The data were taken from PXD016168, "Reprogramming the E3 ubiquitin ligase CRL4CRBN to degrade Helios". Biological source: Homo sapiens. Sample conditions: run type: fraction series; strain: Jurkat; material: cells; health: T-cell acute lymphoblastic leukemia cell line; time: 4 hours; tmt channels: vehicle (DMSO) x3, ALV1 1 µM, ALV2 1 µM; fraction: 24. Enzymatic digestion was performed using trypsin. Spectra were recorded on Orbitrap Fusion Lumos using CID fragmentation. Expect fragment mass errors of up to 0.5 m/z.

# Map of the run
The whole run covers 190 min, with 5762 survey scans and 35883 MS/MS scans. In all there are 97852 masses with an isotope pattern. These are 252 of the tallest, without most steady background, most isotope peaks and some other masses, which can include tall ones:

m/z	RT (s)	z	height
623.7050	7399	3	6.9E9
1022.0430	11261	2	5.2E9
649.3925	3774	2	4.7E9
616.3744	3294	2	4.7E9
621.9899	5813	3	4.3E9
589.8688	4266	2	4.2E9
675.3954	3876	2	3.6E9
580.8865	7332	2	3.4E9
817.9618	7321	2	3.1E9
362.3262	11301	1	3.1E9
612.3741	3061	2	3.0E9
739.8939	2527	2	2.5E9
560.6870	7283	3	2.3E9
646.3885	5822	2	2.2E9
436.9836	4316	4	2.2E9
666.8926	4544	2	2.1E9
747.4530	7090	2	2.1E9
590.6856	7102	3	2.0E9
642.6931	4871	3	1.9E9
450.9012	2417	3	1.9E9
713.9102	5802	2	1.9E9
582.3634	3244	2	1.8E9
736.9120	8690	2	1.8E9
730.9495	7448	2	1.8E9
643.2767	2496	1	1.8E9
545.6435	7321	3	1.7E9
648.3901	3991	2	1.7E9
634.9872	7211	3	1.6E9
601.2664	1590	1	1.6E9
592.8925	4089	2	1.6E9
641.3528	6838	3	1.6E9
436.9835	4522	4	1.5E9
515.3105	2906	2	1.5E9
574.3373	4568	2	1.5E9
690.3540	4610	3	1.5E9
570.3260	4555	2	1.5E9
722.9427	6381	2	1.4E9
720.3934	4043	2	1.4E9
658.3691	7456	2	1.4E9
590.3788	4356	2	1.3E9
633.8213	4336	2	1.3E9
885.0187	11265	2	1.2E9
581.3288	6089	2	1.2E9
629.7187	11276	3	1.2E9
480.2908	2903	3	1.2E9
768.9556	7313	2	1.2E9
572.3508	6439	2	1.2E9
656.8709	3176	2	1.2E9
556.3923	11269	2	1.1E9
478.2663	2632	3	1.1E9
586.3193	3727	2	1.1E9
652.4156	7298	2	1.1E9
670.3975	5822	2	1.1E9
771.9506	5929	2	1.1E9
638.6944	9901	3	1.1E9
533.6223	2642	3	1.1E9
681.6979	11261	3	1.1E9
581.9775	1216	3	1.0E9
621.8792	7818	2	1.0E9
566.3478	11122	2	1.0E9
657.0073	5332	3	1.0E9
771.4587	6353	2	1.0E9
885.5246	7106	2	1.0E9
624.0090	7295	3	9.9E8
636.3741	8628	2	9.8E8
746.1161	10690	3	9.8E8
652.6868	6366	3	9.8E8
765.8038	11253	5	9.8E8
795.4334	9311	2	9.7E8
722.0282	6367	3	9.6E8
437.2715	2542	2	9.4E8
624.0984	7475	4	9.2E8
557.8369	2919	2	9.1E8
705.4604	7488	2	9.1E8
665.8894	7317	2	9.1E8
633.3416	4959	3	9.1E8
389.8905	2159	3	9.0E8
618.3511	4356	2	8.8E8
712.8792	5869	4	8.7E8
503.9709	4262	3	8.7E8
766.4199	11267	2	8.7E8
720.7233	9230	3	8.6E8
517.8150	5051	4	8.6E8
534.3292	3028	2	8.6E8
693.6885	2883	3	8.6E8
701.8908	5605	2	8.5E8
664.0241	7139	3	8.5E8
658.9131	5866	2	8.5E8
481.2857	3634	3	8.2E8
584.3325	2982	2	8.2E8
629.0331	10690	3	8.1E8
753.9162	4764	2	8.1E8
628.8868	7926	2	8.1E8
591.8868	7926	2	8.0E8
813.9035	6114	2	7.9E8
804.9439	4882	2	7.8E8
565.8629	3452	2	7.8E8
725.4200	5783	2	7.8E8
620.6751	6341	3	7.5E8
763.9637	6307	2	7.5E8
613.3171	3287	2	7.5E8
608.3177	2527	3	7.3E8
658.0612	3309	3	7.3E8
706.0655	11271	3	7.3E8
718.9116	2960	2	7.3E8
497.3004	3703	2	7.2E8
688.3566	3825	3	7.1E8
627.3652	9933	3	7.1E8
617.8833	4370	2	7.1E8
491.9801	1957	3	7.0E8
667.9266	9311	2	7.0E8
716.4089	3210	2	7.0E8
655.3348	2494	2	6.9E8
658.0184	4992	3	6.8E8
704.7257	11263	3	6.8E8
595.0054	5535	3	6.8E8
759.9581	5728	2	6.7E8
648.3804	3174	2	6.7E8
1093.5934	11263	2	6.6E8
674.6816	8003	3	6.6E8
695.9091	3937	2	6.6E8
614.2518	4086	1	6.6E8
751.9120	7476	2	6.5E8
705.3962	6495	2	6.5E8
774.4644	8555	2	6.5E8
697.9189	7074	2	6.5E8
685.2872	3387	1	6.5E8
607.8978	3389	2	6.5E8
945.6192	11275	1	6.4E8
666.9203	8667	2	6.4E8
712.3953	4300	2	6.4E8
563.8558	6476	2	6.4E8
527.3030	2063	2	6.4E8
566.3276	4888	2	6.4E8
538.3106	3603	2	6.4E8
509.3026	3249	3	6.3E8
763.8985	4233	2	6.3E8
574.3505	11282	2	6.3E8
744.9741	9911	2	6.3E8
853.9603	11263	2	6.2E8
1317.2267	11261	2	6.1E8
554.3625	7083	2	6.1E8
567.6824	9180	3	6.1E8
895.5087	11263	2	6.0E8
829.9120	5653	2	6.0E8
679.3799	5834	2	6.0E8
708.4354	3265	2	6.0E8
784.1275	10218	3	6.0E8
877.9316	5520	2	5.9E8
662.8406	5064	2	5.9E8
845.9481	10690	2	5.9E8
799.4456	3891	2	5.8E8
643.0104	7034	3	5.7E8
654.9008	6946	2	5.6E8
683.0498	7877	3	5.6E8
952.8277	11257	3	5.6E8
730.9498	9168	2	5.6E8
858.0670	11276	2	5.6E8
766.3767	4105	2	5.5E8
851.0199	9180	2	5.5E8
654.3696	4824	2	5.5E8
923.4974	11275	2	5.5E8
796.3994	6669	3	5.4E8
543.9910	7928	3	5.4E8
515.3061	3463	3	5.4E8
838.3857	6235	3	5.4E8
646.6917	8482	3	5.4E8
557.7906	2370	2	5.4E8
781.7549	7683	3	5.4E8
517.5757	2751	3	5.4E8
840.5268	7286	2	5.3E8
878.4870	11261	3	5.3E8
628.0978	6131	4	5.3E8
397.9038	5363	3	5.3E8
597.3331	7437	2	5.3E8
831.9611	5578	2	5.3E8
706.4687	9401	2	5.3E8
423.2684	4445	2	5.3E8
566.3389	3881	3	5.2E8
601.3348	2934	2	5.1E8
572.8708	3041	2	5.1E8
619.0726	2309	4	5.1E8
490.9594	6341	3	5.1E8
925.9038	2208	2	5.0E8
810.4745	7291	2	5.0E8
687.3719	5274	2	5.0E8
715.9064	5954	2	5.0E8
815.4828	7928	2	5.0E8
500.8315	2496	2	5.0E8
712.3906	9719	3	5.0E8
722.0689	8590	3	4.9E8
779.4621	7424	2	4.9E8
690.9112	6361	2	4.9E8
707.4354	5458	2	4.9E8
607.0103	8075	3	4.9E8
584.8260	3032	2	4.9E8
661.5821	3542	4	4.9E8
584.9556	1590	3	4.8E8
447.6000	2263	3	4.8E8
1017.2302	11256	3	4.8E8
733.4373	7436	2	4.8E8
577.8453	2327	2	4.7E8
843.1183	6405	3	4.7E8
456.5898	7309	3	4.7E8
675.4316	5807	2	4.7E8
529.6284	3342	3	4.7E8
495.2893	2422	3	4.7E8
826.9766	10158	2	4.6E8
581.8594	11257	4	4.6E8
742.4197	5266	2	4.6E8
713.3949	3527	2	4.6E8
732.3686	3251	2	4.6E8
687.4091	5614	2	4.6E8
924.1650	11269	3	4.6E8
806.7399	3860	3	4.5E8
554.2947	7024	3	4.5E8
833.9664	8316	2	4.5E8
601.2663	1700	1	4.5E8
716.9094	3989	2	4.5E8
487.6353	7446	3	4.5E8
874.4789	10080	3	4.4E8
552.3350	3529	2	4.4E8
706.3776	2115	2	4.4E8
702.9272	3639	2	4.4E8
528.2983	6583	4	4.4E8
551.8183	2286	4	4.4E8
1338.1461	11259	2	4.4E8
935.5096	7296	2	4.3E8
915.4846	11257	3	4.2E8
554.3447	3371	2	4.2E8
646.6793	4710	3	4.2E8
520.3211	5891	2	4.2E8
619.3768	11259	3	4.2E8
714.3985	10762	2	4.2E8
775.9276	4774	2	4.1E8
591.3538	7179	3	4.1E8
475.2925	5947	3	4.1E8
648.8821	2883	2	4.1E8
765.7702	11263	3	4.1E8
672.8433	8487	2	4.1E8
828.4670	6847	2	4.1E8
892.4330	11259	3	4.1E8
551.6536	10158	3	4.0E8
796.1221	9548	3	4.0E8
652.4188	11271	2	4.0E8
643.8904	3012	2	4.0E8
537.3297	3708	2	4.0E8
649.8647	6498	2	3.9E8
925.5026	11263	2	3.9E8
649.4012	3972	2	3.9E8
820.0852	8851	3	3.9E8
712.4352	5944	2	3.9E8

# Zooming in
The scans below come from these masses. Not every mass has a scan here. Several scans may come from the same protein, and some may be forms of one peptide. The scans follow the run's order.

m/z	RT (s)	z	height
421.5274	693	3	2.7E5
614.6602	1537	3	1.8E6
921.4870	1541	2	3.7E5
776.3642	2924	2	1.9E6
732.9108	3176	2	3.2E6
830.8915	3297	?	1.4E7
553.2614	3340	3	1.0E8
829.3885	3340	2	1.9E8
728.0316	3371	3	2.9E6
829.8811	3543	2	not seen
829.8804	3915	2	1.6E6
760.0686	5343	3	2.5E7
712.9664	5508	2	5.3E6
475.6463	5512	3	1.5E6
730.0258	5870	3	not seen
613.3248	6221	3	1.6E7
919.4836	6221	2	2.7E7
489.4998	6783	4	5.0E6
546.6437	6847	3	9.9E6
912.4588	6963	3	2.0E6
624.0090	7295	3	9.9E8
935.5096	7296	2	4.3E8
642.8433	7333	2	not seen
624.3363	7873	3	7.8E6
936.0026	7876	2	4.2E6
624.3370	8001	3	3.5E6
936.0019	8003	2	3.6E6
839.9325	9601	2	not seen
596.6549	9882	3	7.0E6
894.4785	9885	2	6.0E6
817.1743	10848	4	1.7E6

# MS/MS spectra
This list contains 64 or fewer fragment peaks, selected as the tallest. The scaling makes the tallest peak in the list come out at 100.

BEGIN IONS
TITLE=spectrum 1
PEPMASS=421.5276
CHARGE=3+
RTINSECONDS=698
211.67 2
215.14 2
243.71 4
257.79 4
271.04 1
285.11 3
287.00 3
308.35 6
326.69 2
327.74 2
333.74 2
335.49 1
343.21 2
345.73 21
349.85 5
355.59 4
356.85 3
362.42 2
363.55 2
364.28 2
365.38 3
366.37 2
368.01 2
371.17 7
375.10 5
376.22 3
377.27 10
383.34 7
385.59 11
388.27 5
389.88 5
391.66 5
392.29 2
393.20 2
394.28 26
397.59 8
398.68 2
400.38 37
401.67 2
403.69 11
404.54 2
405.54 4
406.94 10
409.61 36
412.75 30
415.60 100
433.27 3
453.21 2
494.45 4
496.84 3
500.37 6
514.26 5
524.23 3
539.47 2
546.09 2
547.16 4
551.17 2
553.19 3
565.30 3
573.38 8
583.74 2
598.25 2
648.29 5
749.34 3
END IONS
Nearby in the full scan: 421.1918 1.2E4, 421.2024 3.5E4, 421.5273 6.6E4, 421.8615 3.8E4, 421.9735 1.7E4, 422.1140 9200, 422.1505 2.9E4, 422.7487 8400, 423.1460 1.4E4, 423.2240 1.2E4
Fragment ions: b1+ at 377.27 | y3+ at 400.38 | prec-H2O+++ at 415.60 | b6++ at 496.84 | b2+ at 514.26 | y4+ at 547.16 | y5+ at 648.29 | y6+ at 749.34
Matches:
* [TMT6plex]-M[Oxidation]HTTFEHD	99%
Protein: Spectrin beta chain, non-erythrocytic 1 (SPTBN1, Q01082)

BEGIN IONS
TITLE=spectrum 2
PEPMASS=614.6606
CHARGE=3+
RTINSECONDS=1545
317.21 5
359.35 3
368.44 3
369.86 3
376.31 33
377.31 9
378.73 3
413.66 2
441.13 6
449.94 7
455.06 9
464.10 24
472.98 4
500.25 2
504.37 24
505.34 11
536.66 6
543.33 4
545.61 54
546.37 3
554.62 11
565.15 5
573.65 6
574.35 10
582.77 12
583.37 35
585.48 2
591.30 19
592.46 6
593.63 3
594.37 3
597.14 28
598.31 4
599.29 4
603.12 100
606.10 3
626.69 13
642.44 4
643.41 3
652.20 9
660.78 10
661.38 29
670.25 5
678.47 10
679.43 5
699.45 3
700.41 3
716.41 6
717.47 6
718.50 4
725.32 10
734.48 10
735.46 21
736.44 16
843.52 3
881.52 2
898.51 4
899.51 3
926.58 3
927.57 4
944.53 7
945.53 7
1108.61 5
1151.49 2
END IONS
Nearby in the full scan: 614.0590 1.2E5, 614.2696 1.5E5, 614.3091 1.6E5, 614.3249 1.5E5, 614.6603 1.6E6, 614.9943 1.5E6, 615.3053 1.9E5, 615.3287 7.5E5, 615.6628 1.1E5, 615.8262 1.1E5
Fragment ions: b1+ at 317.21 | y1+ at 376.31 | y1+ 13C at 377.31 | y7++ at 500.25 | y2+ at 504.37 | b9-H2O++ at 545.61 | b9++ at 554.62 | b10++ at 582.77 | y3+ at 591.30 | y3+ 13C at 592.46 | b11++ at 626.69 | b12-H2O++ at 660.78 | y4+ at 678.47 | y4+ 13C at 679.43 | b5+ at 699.45 | y5-H2O+ at 717.47 | y5+ at 735.46 | b7+ at 843.52 | y6-NH3+ at 881.52 | y6+ at 898.51 | b8+ at 944.53
Matches:
* [TMT6plex]-SPPSTGSTYGSSQK[TMT6plex]	99%
Protein: Thyroid hormone receptor-associated protein 3 (THRAP3, Q9Y2W1)

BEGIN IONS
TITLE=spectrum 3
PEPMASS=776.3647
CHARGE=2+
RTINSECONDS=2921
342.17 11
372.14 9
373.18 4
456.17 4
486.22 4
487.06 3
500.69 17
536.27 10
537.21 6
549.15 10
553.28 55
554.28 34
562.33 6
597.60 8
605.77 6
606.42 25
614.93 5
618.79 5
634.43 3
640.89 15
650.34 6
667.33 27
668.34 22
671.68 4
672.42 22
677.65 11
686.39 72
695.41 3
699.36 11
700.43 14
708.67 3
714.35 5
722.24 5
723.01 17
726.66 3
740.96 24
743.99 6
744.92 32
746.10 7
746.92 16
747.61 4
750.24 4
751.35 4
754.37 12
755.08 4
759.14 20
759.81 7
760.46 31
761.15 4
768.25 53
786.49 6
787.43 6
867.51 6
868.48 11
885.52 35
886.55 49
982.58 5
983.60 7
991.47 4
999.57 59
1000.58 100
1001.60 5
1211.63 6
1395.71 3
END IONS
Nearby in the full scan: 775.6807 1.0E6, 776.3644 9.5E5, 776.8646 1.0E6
Fragment ions: y2+ at 342.17 | y3+ at 456.17 | y4-NH3+ at 536.27 | y4+ at 553.28 | b3+ at 562.33 | y5-NH3+ at 650.34 | y5+ at 667.33 | b4+ at 699.36 | prec-NH3++ at 768.25 | b5+ at 786.49 | b6-H2O+ at 867.51 | b6-NH3+ at 868.48 | b6+ at 885.52 | b7-NH3+ at 982.58 | b7+ at 999.57
Matches:
* [TMT6plex]-FANHSVNPNC[Carbamidomethyl]Y	99%
Protein: Histone-lysine N-methyltransferase EZH1 (EZH1, Q92800) (or a close relative)

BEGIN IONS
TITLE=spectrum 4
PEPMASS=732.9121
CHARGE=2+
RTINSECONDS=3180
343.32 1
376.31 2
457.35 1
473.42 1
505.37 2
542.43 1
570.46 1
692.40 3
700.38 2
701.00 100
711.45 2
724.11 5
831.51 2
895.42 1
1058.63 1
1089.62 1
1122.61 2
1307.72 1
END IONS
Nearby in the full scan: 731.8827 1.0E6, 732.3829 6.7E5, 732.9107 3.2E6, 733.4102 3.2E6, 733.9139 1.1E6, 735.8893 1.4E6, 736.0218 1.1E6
Fragment ions: b1+ at 343.32 | y1+ at 376.31 | b2+ at 457.35 | y2+ at 505.37 | a3+ at 542.43 | b3+ at 570.46 | prec-H2O++ at 724.11 | b5+ at 831.51 | b7+ at 1089.62 | y7+ at 1122.61
Matches:
* [TMT6plex]-INIM[Oxidation]NEEK[TMT6plex]	90%
Protein: Ribosomal biogenesis factor (RBIS, Q8N0T1)

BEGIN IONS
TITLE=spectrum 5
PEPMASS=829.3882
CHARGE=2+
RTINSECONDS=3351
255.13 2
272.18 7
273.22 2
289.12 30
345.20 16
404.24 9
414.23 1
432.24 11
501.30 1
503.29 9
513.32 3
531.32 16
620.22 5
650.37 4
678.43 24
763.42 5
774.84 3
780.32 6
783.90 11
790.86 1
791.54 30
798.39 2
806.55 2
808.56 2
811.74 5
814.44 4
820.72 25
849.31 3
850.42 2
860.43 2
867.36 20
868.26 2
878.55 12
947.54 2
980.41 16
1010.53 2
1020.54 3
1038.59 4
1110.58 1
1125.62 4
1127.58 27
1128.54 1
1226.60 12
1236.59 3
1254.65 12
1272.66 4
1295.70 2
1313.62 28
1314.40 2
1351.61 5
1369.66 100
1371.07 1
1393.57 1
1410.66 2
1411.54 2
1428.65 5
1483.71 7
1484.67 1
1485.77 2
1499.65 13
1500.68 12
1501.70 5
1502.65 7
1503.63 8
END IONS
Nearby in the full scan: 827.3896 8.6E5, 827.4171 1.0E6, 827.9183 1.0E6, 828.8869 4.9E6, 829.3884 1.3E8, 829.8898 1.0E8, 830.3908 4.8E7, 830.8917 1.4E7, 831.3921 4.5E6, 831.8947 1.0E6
Fragment ions: y2-NH3+ at 272.18 | y2+ at 289.12 | b1+ at 345.20 | y3+ or a2+ at 404.24 | b2-H2O+ at 414.23 | b2+ at 432.24 | a3+ at 503.29 | b3-H2O+ at 513.32 | b3+ at 531.32 | y5+ at 620.22 | a4+ at 650.37 | b4+ at 678.43 | y6+ at 780.32 | b5+ at 791.54 | prec-H2O++ at 820.72 | y7-H2O+ at 849.31 | y7+ at 867.36 | y7+ 13C at 868.26 | b6+ at 878.55 | y8+ at 980.41 | b7-H2O+ at 1020.54 | b7+ at 1038.59 | b8+ at 1125.62 | y9+ at 1127.58 | y9+ 13C at 1128.54 | y10+ at 1226.60 | b9-H2O+ at 1236.59 | b9+ at 1254.65 | y11-H2O+ at 1295.70 | y11+ at 1313.62 | b10-H2O+ at 1351.61 | b10+ at 1369.66 | b11+ at 1483.71 | b11+ 13C at 1484.67
Matches:
* [TMT6plex]-DSVFLSC[Carbamidomethyl]SEDNR	99%
Protein: Methylosome protein WDR77 (WDR77, Q9BQA1)

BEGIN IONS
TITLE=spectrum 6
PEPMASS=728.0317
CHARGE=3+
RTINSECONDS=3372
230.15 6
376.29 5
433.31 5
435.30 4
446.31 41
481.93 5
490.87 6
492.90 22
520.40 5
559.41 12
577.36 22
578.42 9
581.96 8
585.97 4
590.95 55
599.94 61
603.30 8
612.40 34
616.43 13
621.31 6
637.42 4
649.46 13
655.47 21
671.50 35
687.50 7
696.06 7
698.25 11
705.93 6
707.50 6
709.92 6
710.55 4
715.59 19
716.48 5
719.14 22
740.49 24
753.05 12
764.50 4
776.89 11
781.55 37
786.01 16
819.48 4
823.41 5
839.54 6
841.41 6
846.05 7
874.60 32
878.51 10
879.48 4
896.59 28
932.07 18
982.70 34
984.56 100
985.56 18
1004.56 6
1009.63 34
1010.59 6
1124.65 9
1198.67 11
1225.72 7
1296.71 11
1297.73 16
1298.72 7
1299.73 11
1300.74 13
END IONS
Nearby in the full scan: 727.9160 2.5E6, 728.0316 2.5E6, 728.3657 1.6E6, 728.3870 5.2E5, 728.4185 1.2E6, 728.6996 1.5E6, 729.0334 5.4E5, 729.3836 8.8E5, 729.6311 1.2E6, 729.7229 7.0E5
Fragment ions: b4+ at 435.30 | y8++ at 492.90 | b9-H2O++ at 590.95 | b9++ at 599.94 | b6-H2O+ at 603.30 | y5+ at 612.40 | b6+ at 621.31 | y15+++ at 655.47 | y9++ at 671.50 | y10++ at 753.05 | b12-H2O++ at 776.89 | y11++ at 781.55 | b12++ at 786.01 | b8-H2O+ at 823.41 | b8+ at 841.41 | y12++ at 846.05 | y13++ at 874.60 | y14++ at 932.07 | y15++ at 982.70 | y8+ at 984.56 | y8+ 13C at 985.56 | b16++ at 1004.56 | b9+ at 1198.67
Matches:
* FATDGEGYK[TMT6plex]PC[Carbamidomethyl]DPQVIR	99%
Protein: Spectrin beta chain, non-erythrocytic 1 (SPTBN1, Q01082)

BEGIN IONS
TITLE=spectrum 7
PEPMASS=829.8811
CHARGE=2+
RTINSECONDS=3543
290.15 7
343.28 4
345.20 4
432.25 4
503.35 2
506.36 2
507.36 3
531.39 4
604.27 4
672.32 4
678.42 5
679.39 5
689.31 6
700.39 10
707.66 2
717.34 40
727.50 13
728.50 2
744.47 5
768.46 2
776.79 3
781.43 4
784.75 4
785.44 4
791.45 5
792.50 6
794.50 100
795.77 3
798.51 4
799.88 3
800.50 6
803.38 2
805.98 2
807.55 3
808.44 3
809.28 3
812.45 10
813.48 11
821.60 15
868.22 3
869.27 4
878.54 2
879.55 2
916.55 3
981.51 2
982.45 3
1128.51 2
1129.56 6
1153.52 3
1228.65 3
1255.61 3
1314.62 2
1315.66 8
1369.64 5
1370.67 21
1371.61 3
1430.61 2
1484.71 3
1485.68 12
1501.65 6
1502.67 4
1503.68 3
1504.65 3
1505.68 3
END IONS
Compared with scan 5, this peptide measures about 0.99 Da heavier. Recurring here: scan 5's b1+, b2+, b3+, b4+, b5+, b6+ and b10+.
Fragment ions: y2+ at 290.15 | b1+ at 345.20 | b2+ at 432.25 | a3+ at 503.35 | b3+ at 531.39 | y5-NH3+ at 604.27 | b4+ at 678.42 | y6+ at 781.43 | b5+ at 791.45 | prec-NH3++ at 821.60 | b6+ at 878.54 | y8+ at 981.51 | y9+ at 1128.51 | y11+ at 1314.62 | b10+ at 1369.64 | b11+ at 1484.71
Matches:
* [TMT6plex]-DSVFLSC[Carbamidomethyl]SEDN[Deamidated]R	85%
* other	15%
Protein: Methylosome protein WDR77 (WDR77, Q9BQA1)

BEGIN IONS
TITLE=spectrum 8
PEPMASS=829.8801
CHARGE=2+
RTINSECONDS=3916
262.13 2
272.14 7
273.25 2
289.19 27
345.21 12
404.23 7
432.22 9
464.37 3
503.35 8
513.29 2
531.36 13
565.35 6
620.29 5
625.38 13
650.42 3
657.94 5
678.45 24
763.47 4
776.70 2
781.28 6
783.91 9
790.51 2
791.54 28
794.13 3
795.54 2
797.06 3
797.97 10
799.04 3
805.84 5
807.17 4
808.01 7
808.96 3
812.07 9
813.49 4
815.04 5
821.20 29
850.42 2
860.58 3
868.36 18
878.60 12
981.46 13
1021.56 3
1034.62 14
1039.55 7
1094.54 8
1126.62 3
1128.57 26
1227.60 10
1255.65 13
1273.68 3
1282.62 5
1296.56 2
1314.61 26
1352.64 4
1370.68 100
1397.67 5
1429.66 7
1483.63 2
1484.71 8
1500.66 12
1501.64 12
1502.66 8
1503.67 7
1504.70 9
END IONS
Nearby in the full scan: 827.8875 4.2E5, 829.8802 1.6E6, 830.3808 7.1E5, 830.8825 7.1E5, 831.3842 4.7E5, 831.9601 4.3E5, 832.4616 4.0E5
Fragment ions: -
Matches: no confident match

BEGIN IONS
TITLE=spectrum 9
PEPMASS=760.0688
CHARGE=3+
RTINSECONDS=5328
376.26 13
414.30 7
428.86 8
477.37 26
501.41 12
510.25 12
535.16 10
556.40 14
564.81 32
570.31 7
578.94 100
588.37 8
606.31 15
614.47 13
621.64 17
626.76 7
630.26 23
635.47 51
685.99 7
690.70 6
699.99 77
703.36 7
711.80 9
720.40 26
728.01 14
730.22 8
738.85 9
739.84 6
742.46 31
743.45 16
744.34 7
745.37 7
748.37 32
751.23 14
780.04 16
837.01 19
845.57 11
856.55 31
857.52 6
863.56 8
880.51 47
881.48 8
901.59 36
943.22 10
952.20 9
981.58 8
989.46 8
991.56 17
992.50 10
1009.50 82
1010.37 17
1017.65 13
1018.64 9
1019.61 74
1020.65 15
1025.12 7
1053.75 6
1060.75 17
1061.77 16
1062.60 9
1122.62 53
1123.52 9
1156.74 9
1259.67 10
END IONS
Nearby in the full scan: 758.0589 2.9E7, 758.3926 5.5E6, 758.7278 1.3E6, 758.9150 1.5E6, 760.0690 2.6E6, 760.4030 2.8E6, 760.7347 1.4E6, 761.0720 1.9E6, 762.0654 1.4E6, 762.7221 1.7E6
Fragment ions: y1+ at 376.26 | b2+ at 414.30 | y2+ at 477.37 | b3+ or b7-H2O++ at 501.41 | b7++ at 510.25 | b8++ at 578.94 | y3-H2O+ at 588.37 | y3+ at 606.31 | b4+ at 614.47 | y8++ at 630.26 | b9++ at 635.47 | b10++ at 699.99 | y9++ at 711.80 | y4+ at 720.40 | b5+ at 742.46 | b5+ 13C at 743.45 | b11++ at 780.04 | b12++ at 837.01 | b6+ at 856.55 | b6+ 13C at 857.52 | y5+ at 880.51 | y5+ 13C at 881.48 | b13++ at 901.59 | b14-H2O++ at 943.22 | b14++ at 952.20 | y14++ at 989.46 | y6+ at 1009.50 | y6+ 13C at 1010.37 | b7+ at 1019.61 | b7+ 13C at 1020.65 | y7+ at 1122.62 | y7+ 13C at 1123.52 | b8+ at 1156.74 | y8+ at 1259.67
Matches:
* [TMT6plex]-ALSIQNYHLEC[Carbamidomethyl]NETK[TMT6plex]	99%
Protein: Spectrin beta chain, non-erythrocytic 1 (SPTBN1, Q01082)

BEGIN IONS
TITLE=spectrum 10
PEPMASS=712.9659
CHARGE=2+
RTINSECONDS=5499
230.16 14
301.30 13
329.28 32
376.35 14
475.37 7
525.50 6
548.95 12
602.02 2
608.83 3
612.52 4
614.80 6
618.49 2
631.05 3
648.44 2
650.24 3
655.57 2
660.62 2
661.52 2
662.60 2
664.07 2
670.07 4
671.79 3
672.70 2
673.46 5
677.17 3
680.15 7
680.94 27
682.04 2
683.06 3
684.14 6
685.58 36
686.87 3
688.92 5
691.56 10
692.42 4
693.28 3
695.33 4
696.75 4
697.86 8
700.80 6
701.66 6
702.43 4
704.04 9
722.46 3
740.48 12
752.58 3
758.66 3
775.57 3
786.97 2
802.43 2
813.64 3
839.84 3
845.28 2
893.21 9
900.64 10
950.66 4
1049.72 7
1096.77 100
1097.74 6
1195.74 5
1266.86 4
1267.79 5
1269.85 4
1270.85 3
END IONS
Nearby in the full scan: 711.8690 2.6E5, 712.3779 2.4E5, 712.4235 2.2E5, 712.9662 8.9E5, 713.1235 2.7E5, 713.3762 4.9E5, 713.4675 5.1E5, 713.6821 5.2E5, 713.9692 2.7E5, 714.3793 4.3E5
Fragment ions: a1+ at 301.30 | b1+ at 329.28 | y1+ at 376.35 | y2+ at 475.37 | b3+ at 525.50 | y8++ at 548.95 | b4+ at 612.52 | y4+ at 685.58 | prec-H2O++ at 704.04 | b5-H2O+ at 722.46 | b5+ at 740.48 | y5+ at 813.64 | y6+ at 900.64 | b7+ at 950.66 | b8+ at 1049.72 | y8+ at 1096.77 | y8+ 13C at 1097.74
Matches:
* [TMT6plex]-VPVSQPIVK[TMT6plex]	99%
Protein: Isoform 4 of Serine/threonine-protein phosphatase 2A 56 kDa regulatory subunit gamma isoform (PPP2R5C, Q13362-4)

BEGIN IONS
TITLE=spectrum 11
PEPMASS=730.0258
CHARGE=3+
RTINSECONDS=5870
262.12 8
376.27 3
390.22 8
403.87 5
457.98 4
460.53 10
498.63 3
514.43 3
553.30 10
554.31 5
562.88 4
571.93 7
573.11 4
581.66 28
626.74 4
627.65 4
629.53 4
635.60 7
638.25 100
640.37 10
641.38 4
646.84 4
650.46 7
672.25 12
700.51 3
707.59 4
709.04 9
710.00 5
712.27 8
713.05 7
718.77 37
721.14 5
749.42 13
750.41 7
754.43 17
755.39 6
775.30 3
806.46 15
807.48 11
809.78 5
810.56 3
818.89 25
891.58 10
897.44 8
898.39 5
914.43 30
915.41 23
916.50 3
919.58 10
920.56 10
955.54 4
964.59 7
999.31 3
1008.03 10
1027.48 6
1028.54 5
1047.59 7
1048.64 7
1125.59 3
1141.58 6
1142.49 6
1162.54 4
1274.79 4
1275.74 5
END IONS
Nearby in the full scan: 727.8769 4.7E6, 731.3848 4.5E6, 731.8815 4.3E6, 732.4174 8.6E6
Fragment ions: y2+ at 262.12 | y3+ at 390.22 | b6++ at 460.53 | y8++ at 514.43 | y4+ at 553.30 | b8++ at 581.66 | b9++ at 638.25 | y5+ at 640.37 | y5+ 13C at 641.38 | b3+ at 650.46 | b10-H2O++ at 709.04 | b4+ at 749.42 | b4+ 13C at 750.41 | y6+ at 754.43 | y6+ 13C at 755.39 | b5+ at 806.46 | b12++ at 818.89 | y7-NH3+ at 897.44 | y7-NH3+ 13C at 898.39 | y7+ at 914.43 | b6+ at 919.58 | y8+ at 1027.48 | y8+ 13C at 1028.54 | b7+ at 1047.59 | y9+ at 1141.58 | b9+ at 1274.79
Matches:
* [TMT6plex]-QYEVGLQNLC[Carbamidomethyl]NSYQSR	99%
Protein: ATPase MORC2 (MORC2, Q9Y6X9)

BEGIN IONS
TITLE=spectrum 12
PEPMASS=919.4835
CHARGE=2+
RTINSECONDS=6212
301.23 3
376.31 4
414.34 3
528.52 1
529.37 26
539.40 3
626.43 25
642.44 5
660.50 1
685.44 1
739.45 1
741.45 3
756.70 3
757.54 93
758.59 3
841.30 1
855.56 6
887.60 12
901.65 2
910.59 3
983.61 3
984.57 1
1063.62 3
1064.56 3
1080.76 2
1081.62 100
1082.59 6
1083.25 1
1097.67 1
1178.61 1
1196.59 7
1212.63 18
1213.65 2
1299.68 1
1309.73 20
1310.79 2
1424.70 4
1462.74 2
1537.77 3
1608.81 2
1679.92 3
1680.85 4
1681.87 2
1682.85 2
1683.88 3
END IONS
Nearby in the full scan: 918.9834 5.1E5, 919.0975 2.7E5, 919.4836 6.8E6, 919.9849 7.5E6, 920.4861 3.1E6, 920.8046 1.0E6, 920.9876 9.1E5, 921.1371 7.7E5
Fragment ions: b1+ at 301.23 | y1+ at 376.31 | b2+ at 414.34 | b3+ at 529.37 | y2+ at 539.40 | y3+ at 626.43 | b4+ at 642.44 | b5-H2O+ at 739.45 | y4+ at 741.45 | b5+ at 757.54 | b5+ 13C at 758.59 | y5+ at 855.56 | prec-H2O++ at 910.59 | b7+ at 983.61 | y7-H2O+ at 1063.62 | y7+ at 1081.62 | y7+ 13C at 1082.59 | b8+ at 1097.67 | y8-H2O+ at 1178.61 | y8+ at 1196.59 | b9+ at 1212.63 | b9+ 13C at 1213.65 | b10+ at 1299.68 | y9+ at 1309.73 | y9+ 13C at 1310.79 | y10+ at 1424.70 | b11+ at 1462.74 | y11+ at 1537.77
Matches:
* [TMT6plex]-ALDLDPENDSYK[TMT6plex]	99%
Protein: Small glutamine-rich tetratricopeptide repeat-containing protein beta (SGTB, Q96EQ0)

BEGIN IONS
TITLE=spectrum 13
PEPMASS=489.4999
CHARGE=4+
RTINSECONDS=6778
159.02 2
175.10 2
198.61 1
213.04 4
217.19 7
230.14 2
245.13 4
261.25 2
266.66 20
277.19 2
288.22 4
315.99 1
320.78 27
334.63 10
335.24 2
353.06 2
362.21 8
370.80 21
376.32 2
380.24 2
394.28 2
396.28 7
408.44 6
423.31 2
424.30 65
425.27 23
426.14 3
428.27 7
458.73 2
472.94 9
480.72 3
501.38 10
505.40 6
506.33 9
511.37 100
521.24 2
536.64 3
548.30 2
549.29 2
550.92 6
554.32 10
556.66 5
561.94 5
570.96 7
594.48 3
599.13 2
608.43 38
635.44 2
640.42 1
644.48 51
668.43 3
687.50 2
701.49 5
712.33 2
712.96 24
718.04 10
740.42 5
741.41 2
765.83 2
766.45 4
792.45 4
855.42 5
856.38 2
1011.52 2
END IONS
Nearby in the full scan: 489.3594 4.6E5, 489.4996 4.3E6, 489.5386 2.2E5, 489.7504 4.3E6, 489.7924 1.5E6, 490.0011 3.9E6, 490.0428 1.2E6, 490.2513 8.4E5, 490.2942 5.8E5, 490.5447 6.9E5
Fragment ions: Imm-W at 159.02 | y1+ at 175.10 | y2+ at 288.22 | b4++ at 334.63 | y5++ at 370.80 | a2+ at 396.28 | b2+ at 424.30 | y6++ at 428.27 | b6++ at 472.94 | b7++ at 501.38 | y8++ at 506.33 | y12+++ at 511.37 | y4+ at 554.32 | y9++ at 570.96 | b9++ at 608.43 | y10++ at 644.48 | b4+ at 668.43 | b10++ at 701.49 | y11++ at 718.04 | y5+ at 740.42 | y5+ 13C at 741.41 | y6+ at 855.42 | y6+ 13C at 856.38 | y8+ at 1011.52
Matches:
* [TMT6plex]-GHPFFEGVDWEHIR	99%
Protein: Serine/threonine-protein kinase 38-like (STK38L, Q9Y2H1)

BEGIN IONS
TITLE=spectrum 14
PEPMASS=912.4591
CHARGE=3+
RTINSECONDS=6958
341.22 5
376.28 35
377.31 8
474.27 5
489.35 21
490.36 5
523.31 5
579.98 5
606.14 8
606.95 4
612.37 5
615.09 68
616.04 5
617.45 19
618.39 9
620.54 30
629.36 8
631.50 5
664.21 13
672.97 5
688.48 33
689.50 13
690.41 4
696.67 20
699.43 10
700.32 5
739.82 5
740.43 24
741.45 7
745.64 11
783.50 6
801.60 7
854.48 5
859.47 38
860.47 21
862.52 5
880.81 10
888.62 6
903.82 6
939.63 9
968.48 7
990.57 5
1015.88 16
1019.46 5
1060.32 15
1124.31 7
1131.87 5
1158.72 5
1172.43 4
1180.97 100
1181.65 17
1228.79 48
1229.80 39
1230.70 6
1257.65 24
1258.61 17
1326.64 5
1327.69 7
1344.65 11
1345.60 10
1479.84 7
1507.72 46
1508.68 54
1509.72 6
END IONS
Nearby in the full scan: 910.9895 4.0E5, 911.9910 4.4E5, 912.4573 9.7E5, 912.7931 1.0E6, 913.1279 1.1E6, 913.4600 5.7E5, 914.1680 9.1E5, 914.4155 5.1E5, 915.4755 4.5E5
Fragment ions: y1+ at 376.28 | y1+ 13C at 377.31 | b2+ at 474.27 | y2+ at 489.35 | y2+ 13C at 490.36 | y9++ at 615.09 | y3+ at 617.45 | y3+ 13C at 618.39 | b10++ at 672.97 | y4+ at 688.48 | y4+ 13C at 689.50 | y10++ at 696.67 | b4+ at 699.43 | b4+ 13C at 700.32 | b11-H2O++ at 745.64 | y5-H2O+ at 783.50 | y5+ at 801.60 | b5+ at 859.47 | b5+ 13C at 860.47 | y6+ at 888.62 | b17++ at 1060.32 | b19++ at 1180.97 | y9+ at 1228.79 | y9+ 13C at 1229.80 | b9+ at 1257.65 | b9+ 13C at 1258.61 | b10-H2O+ at 1326.64 | b10-NH3+ at 1327.69 | b10+ at 1344.65 | b10+ 13C at 1345.60 | b11+ at 1507.72
Matches:
* [TMT6plex]-EDPQC[Carbamidomethyl]PDSVSYPQDSLAQIK[TMT6plex]	99%
Protein: Teashirt homolog 1 (TSHZ1, Q6ZSZ6)

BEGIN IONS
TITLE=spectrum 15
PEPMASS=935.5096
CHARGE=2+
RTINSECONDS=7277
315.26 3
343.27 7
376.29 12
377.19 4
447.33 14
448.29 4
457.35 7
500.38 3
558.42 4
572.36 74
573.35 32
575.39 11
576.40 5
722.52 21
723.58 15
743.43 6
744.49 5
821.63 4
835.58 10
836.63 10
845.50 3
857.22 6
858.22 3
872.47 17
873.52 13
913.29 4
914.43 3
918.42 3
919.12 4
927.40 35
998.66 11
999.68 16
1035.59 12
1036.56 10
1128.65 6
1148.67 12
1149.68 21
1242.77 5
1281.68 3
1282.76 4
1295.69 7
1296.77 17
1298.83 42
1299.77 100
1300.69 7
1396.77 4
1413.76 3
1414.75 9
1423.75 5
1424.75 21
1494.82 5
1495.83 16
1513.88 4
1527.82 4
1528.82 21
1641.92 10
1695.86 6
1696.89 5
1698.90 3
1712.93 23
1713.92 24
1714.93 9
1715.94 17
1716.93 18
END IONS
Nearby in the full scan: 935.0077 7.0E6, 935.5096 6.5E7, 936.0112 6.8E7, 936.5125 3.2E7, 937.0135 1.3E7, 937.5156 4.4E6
Fragment ions: a1+ at 315.26 | b1+ at 343.27 | y1+ at 376.29 | y1+ 13C at 377.19 | y2+ at 447.33 | y2+ 13C at 448.29 | b2+ at 457.35 | y3-NH3+ at 558.42 | b3+ at 572.36 | b3+ 13C at 573.35 | y3+ at 575.39 | y3+ 13C at 576.40 | y4+ at 722.52 | b5+ at 743.43 | y5+ at 835.58 | b6+ at 872.47 | prec-NH3++ at 927.40 | y6+ at 998.66 | b7+ at 1035.59 | b8+ at 1148.67 | y9-NH3+ at 1281.68 | b9+ at 1295.69 | y9+ at 1298.83 | y10-NH3+ at 1396.77 | y10+ at 1413.76 | b10+ at 1423.75 | b11+ at 1494.82 | y11+ at 1527.82
Matches:
* [TMT6plex]-LNDGNEYLFQAK[TMT6plex]	99%
Protein: Spectrin beta chain, non-erythrocytic 1 (SPTBN1, Q01082)

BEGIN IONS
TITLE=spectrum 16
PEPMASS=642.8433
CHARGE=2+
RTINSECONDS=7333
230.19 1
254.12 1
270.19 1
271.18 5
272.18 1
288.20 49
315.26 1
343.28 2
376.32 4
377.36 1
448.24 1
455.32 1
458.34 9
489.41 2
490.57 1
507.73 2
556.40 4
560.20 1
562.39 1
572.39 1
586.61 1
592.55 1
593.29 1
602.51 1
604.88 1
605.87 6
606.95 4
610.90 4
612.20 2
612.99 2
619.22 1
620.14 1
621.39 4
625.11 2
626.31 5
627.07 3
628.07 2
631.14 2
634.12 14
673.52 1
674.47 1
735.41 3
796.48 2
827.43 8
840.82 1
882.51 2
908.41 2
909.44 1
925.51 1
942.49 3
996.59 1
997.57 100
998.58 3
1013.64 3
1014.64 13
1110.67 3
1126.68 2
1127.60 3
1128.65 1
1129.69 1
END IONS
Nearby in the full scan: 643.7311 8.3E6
Fragment ions: y2-NH3+ at 271.18 | y2+ at 288.20 | b2+ at 458.34 | prec-H2O++ at 634.12 | b4+ at 735.41 | y6+ at 827.43 | y7+ at 942.49 | b6+ at 997.57 | b6+ 13C at 998.58 | b7+ at 1110.67
Matches:
* [TMT6plex]-IDNYFDLR	99%
Protein: Cytoplasmic dynein 2 heavy chain 1 (DYNC2H1, Q8NCM8)

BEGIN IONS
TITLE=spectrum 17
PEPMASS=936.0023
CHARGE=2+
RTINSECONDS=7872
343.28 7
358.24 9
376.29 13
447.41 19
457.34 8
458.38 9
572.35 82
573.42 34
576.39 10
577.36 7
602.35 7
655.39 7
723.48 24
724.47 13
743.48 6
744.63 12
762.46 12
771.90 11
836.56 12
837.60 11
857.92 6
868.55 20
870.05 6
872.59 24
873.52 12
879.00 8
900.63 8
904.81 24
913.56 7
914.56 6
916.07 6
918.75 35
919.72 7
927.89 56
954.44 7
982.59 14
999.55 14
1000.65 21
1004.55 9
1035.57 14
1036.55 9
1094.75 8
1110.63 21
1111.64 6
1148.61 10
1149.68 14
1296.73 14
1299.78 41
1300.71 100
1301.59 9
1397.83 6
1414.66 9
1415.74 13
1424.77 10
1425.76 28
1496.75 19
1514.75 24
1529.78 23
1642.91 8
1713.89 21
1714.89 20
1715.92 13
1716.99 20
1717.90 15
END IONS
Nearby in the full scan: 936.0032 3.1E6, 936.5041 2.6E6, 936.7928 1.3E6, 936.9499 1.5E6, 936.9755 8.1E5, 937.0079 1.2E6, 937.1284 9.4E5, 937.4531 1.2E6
Against scan 15, this peptide measures about 0.99 Da heavier. Shared peaks include that scan's b2+, b3+, b5+, b6+, b7+, b8+, y1+ and y2+.
Fragment ions: b1+ at 343.28 | y1-H2O+ at 358.24 | y1+ at 376.29 | y2+ at 447.41 | b2+ at 457.34 | b3+ at 572.35 | b3+ 13C at 573.42 | y3+ at 576.39 | y4+ at 723.48 | y4+ 13C at 724.47 | b5+ at 743.48 | y5+ at 836.56 | b6+ at 872.59 | b6+ 13C at 873.52 | prec-NH3++ at 927.89 | y6-NH3+ at 982.59 | y6+ at 999.55 | b7+ at 1035.57 | b7+ 13C at 1036.55 | y7-H2O+ at 1110.63 | b8+ at 1148.61 | y9+ at 1299.78 | y10-NH3+ at 1397.83 | y10+ at 1414.66 | b10+ at 1424.77
Matches:
* [TMT6plex]-LNDGNEYLFQ[Deamidated]AK[TMT6plex]	98%
Protein: Spectrin beta chain, non-erythrocytic 1 (SPTBN1, Q01082)

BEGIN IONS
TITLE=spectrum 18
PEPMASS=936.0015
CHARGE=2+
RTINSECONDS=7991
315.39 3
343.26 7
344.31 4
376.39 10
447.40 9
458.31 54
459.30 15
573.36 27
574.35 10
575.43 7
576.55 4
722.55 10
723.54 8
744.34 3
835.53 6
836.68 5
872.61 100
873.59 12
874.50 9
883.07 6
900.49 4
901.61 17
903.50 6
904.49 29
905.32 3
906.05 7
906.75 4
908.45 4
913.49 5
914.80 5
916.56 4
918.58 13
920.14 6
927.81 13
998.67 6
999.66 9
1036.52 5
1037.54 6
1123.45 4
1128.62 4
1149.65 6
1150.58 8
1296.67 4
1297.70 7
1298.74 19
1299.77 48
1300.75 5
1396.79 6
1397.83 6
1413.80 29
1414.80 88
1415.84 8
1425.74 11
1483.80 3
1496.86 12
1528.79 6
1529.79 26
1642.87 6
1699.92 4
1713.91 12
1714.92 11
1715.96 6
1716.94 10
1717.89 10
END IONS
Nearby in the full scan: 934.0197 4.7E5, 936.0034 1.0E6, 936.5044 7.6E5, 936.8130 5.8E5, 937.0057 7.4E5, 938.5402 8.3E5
Same precursor as scan 17, but 2 min later. A modification may sit on another residue here, which would move the fragments between the two sites. Recurring here: that scan's b1+, y1+ and y2+.
Fragment ions: a1+ at 315.39 | b1+ at 343.26 | y1+ at 376.39 | y2+ at 447.40 | b2+ at 458.31 | b2+ 13C at 459.30 | b3+ at 573.36 | b3+ 13C at 574.35 | y3+ at 575.43 | y4+ at 722.55 | b5+ at 744.34 | y5+ at 835.53 | y6+ at 998.67 | b7+ at 1036.52 | b8+ at 1149.65 | b9+ at 1296.67 | y9+ at 1298.74 | y10+ at 1413.80 | y11+ at 1528.79
Matches:
* [TMT6plex]-LN[Deamidated]DGNEYLFQAK[TMT6plex]	99%
Protein: Spectrin beta chain, non-erythrocytic 1 (SPTBN1, Q01082)

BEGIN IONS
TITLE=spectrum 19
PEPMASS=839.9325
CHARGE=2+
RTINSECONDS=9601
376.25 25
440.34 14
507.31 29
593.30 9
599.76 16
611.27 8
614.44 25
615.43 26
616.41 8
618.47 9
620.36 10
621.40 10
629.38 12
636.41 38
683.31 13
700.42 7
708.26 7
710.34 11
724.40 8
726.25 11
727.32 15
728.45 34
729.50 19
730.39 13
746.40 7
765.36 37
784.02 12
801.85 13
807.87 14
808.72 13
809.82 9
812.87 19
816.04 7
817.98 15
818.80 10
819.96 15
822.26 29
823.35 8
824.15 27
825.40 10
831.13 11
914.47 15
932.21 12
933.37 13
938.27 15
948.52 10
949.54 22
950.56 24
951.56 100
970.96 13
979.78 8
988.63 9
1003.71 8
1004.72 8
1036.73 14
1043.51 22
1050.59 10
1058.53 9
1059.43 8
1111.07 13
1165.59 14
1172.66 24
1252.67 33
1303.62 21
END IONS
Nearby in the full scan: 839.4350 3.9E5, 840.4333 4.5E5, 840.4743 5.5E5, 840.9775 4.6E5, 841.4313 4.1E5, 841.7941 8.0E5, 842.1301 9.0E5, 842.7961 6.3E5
Fragment ions: y1+ at 376.25 | y2+ at 507.31 | b6-H2O+ at 611.27 | b6+ at 629.38 | y3+ at 636.41 | a7+ at 700.42 | b7-H2O+ at 710.34 | b7+ at 728.45 | b7+ 13C at 729.50 | y4+ at 765.36 | prec-H2O++ at 831.13 | b8+ at 914.47 | y5+ at 951.56 | b9+ at 1043.51 | y6+ at 1050.59 | y7+ at 1165.59 | b10+ at 1172.66 | y8+ at 1252.67 | b11+ at 1303.62
Matches:
* LAEISDVWEEMK[TMT6plex]	99%
Protein: Spectrin beta chain, non-erythrocytic 1 (SPTBN1, Q01082)

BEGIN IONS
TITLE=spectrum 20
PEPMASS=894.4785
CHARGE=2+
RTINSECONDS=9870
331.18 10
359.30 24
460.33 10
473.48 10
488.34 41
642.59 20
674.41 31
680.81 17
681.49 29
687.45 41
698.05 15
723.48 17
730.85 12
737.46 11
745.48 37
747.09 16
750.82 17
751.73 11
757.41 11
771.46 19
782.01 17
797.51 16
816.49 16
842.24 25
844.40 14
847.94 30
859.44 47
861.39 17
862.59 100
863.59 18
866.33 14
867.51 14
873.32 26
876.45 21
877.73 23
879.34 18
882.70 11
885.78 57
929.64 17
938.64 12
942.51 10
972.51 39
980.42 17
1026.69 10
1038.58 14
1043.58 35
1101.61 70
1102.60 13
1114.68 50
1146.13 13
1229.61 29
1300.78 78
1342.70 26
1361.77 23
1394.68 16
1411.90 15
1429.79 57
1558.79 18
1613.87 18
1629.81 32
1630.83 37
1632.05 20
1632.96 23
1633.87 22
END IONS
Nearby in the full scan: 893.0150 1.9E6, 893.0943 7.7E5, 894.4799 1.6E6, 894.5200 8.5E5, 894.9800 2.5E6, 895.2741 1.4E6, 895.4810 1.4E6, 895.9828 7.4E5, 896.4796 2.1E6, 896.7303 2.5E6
Fragment ions: a1+ at 331.18 | y3+ or b1+ at 359.30 | a2+ at 460.33 | b2+ at 488.34 | b3+ at 674.41 | y6+ at 687.45 | b4+ at 745.48 | y7+ at 816.49 | b5+ at 859.44 | prec-H2O++ at 885.78 | y8+ at 929.64 | b6+ at 972.51 | y9+ at 1043.58 | b7+ at 1101.61 | b7+ 13C at 1102.60 | y10+ at 1114.68 | b8+ at 1229.61 | y11+ at 1300.78 | b9+ at 1342.70 | y12+ at 1429.79 | b12+ at 1613.87
Matches:
* [TMT6plex]-EQ[Deamidated]WANLEQLSAIR	98%
Protein: Spectrin beta chain, non-erythrocytic 1 (SPTBN1, Q01082)

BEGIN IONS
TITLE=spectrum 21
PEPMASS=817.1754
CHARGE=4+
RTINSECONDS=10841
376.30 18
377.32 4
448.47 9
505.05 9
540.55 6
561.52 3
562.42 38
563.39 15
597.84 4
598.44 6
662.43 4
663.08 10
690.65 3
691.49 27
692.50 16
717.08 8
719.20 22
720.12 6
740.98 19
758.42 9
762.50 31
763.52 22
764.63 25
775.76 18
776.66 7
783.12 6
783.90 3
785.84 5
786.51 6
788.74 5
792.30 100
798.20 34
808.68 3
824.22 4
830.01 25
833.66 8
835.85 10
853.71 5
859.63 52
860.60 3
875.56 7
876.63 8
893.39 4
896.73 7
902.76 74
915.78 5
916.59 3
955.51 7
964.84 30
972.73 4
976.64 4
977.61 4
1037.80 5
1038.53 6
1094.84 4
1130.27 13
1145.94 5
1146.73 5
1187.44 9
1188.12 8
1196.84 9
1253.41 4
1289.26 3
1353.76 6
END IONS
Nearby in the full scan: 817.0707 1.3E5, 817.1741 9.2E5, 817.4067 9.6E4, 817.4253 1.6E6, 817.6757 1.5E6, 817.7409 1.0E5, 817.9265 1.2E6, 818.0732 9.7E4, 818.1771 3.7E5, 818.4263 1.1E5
Fragment ions: y1+ at 376.30 | y1+ 13C at 377.32 | b6++ at 448.47 | b7++ at 505.05 | b8++ at 540.55 | y2+ at 562.42 | y2+ 13C at 563.39 | b9++ at 597.84 | b10++ at 662.43 | y3+ at 691.49 | y3+ 13C at 692.50 | b11++ at 719.20 | y4+ at 762.50 | b12++ at 775.76 | b21+++ at 798.20 | b22+++ at 835.85 | y5+ at 875.56 | b14++ at 876.63 | y6+ at 976.64 | b21-H2O++ or b21-NH3++ at 1187.44
Matches:
* [TMT6plex]-VDTVNHLADELIN[Deamidated]SGHSDAATIAEWK[TMT6plex]	50%
* [TMT6plex]-VDTVN[Deamidated]HLADELINSGHSDAATIAEWK[TMT6plex]	15%
* other	35%
Positional isomers that this scan does not fully resolve.
Protein: Spectrin beta chain, non-erythrocytic 1 (SPTBN1, Q01082), if the peptide is right

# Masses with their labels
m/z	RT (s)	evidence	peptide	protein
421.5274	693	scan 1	[TMT6plex]-M[Oxidation]HTTFEHD	SPTBN1
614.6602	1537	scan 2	[TMT6plex]-SPPSTGSTYGSSQK[TMT6plex]	THRAP3
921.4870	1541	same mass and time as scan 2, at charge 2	[TMT6plex]-SPPSTGSTYGSSQK[TMT6plex]	THRAP3
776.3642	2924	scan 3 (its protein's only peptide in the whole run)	[TMT6plex]-FANHSVNPNC[Carbamidomethyl]Y	EZH1 (or a close relative) (rests on one peptide)
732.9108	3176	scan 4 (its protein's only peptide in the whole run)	[TMT6plex]-INIM[Oxidation]NEEK[TMT6plex]	RBIS (rests on one peptide)
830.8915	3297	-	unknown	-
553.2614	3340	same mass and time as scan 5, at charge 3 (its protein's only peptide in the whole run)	[TMT6plex]-DSVFLSC[Carbamidomethyl]SEDNR	WDR77 (rests on one peptide)
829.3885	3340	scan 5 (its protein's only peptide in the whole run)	[TMT6plex]-DSVFLSC[Carbamidomethyl]SEDNR	WDR77 (rests on one peptide)
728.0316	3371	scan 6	FATDGEGYK[TMT6plex]PC[Carbamidomethyl]DPQVIR	SPTBN1
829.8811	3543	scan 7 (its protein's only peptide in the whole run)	[TMT6plex]-DSVFLSC[Carbamidomethyl]SEDN[Deamidated]R	WDR77 (rests on one peptide)
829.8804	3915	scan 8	unknown	-
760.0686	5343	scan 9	[TMT6plex]-ALSIQNYHLEC[Carbamidomethyl]NETK[TMT6plex]	SPTBN1
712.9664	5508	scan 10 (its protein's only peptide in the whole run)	[TMT6plex]-VPVSQPIVK[TMT6plex]	PPP2R5C (rests on one peptide)
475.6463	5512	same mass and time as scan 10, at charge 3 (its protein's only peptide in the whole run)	[TMT6plex]-VPVSQPIVK[TMT6plex]	PPP2R5C (rests on one peptide)
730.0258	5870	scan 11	[TMT6plex]-QYEVGLQNLC[Carbamidomethyl]NSYQSR	MORC2
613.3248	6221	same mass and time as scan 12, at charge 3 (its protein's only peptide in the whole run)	[TMT6plex]-ALDLDPENDSYK[TMT6plex]	SGTB (rests on one peptide)
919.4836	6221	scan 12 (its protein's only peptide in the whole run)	[TMT6plex]-ALDLDPENDSYK[TMT6plex]	SGTB (rests on one peptide)
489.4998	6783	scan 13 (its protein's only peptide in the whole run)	[TMT6plex]-GHPFFEGVDWEHIR	STK38L (rests on one peptide)
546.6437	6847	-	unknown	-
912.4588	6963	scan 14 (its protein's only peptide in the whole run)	[TMT6plex]-EDPQC[Carbamidomethyl]PDSVSYPQDSLAQIK[TMT6plex]	TSHZ1 (rests on one peptide)
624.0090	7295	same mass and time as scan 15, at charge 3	[TMT6plex]-LNDGNEYLFQAK[TMT6plex]	SPTBN1
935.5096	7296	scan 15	[TMT6plex]-LNDGNEYLFQAK[TMT6plex]	SPTBN1
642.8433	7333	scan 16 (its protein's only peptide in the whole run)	[TMT6plex]-IDNYFDLR	DYNC2H1 (rests on one peptide)
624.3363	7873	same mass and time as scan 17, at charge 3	[TMT6plex]-LNDGNEYLFQ[Deamidated]AK[TMT6plex]	SPTBN1
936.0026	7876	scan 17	[TMT6plex]-LNDGNEYLFQ[Deamidated]AK[TMT6plex]	SPTBN1
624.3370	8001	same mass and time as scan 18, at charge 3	[TMT6plex]-LN[Deamidated]DGNEYLFQAK[TMT6plex]	SPTBN1
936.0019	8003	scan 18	[TMT6plex]-LN[Deamidated]DGNEYLFQAK[TMT6plex]	SPTBN1
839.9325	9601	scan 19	LAEISDVWEEMK[TMT6plex]	SPTBN1
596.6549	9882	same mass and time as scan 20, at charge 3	[TMT6plex]-EQ[Deamidated]WANLEQLSAIR	SPTBN1
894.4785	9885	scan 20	[TMT6plex]-EQ[Deamidated]WANLEQLSAIR	SPTBN1
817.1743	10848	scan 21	[TMT6plex]-VDTVNHLADELIN[Deamidated]SGHSDAATIAEWK[TMT6plex] (uncertain)	SPTBN1, if the peptide is right

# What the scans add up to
- Scans 1, 6, 9, 15, 17, 18, 19 and 20: 6 peptides of Spectrin beta chain, non-erythrocytic 1 (SPTBN1, Q01082). These scans cover residues 594-610, 724-736, 954-968, 1037-1048, 1845-1852 and 2279-2290 of its 2364 residues. Scan 21 may belong here too.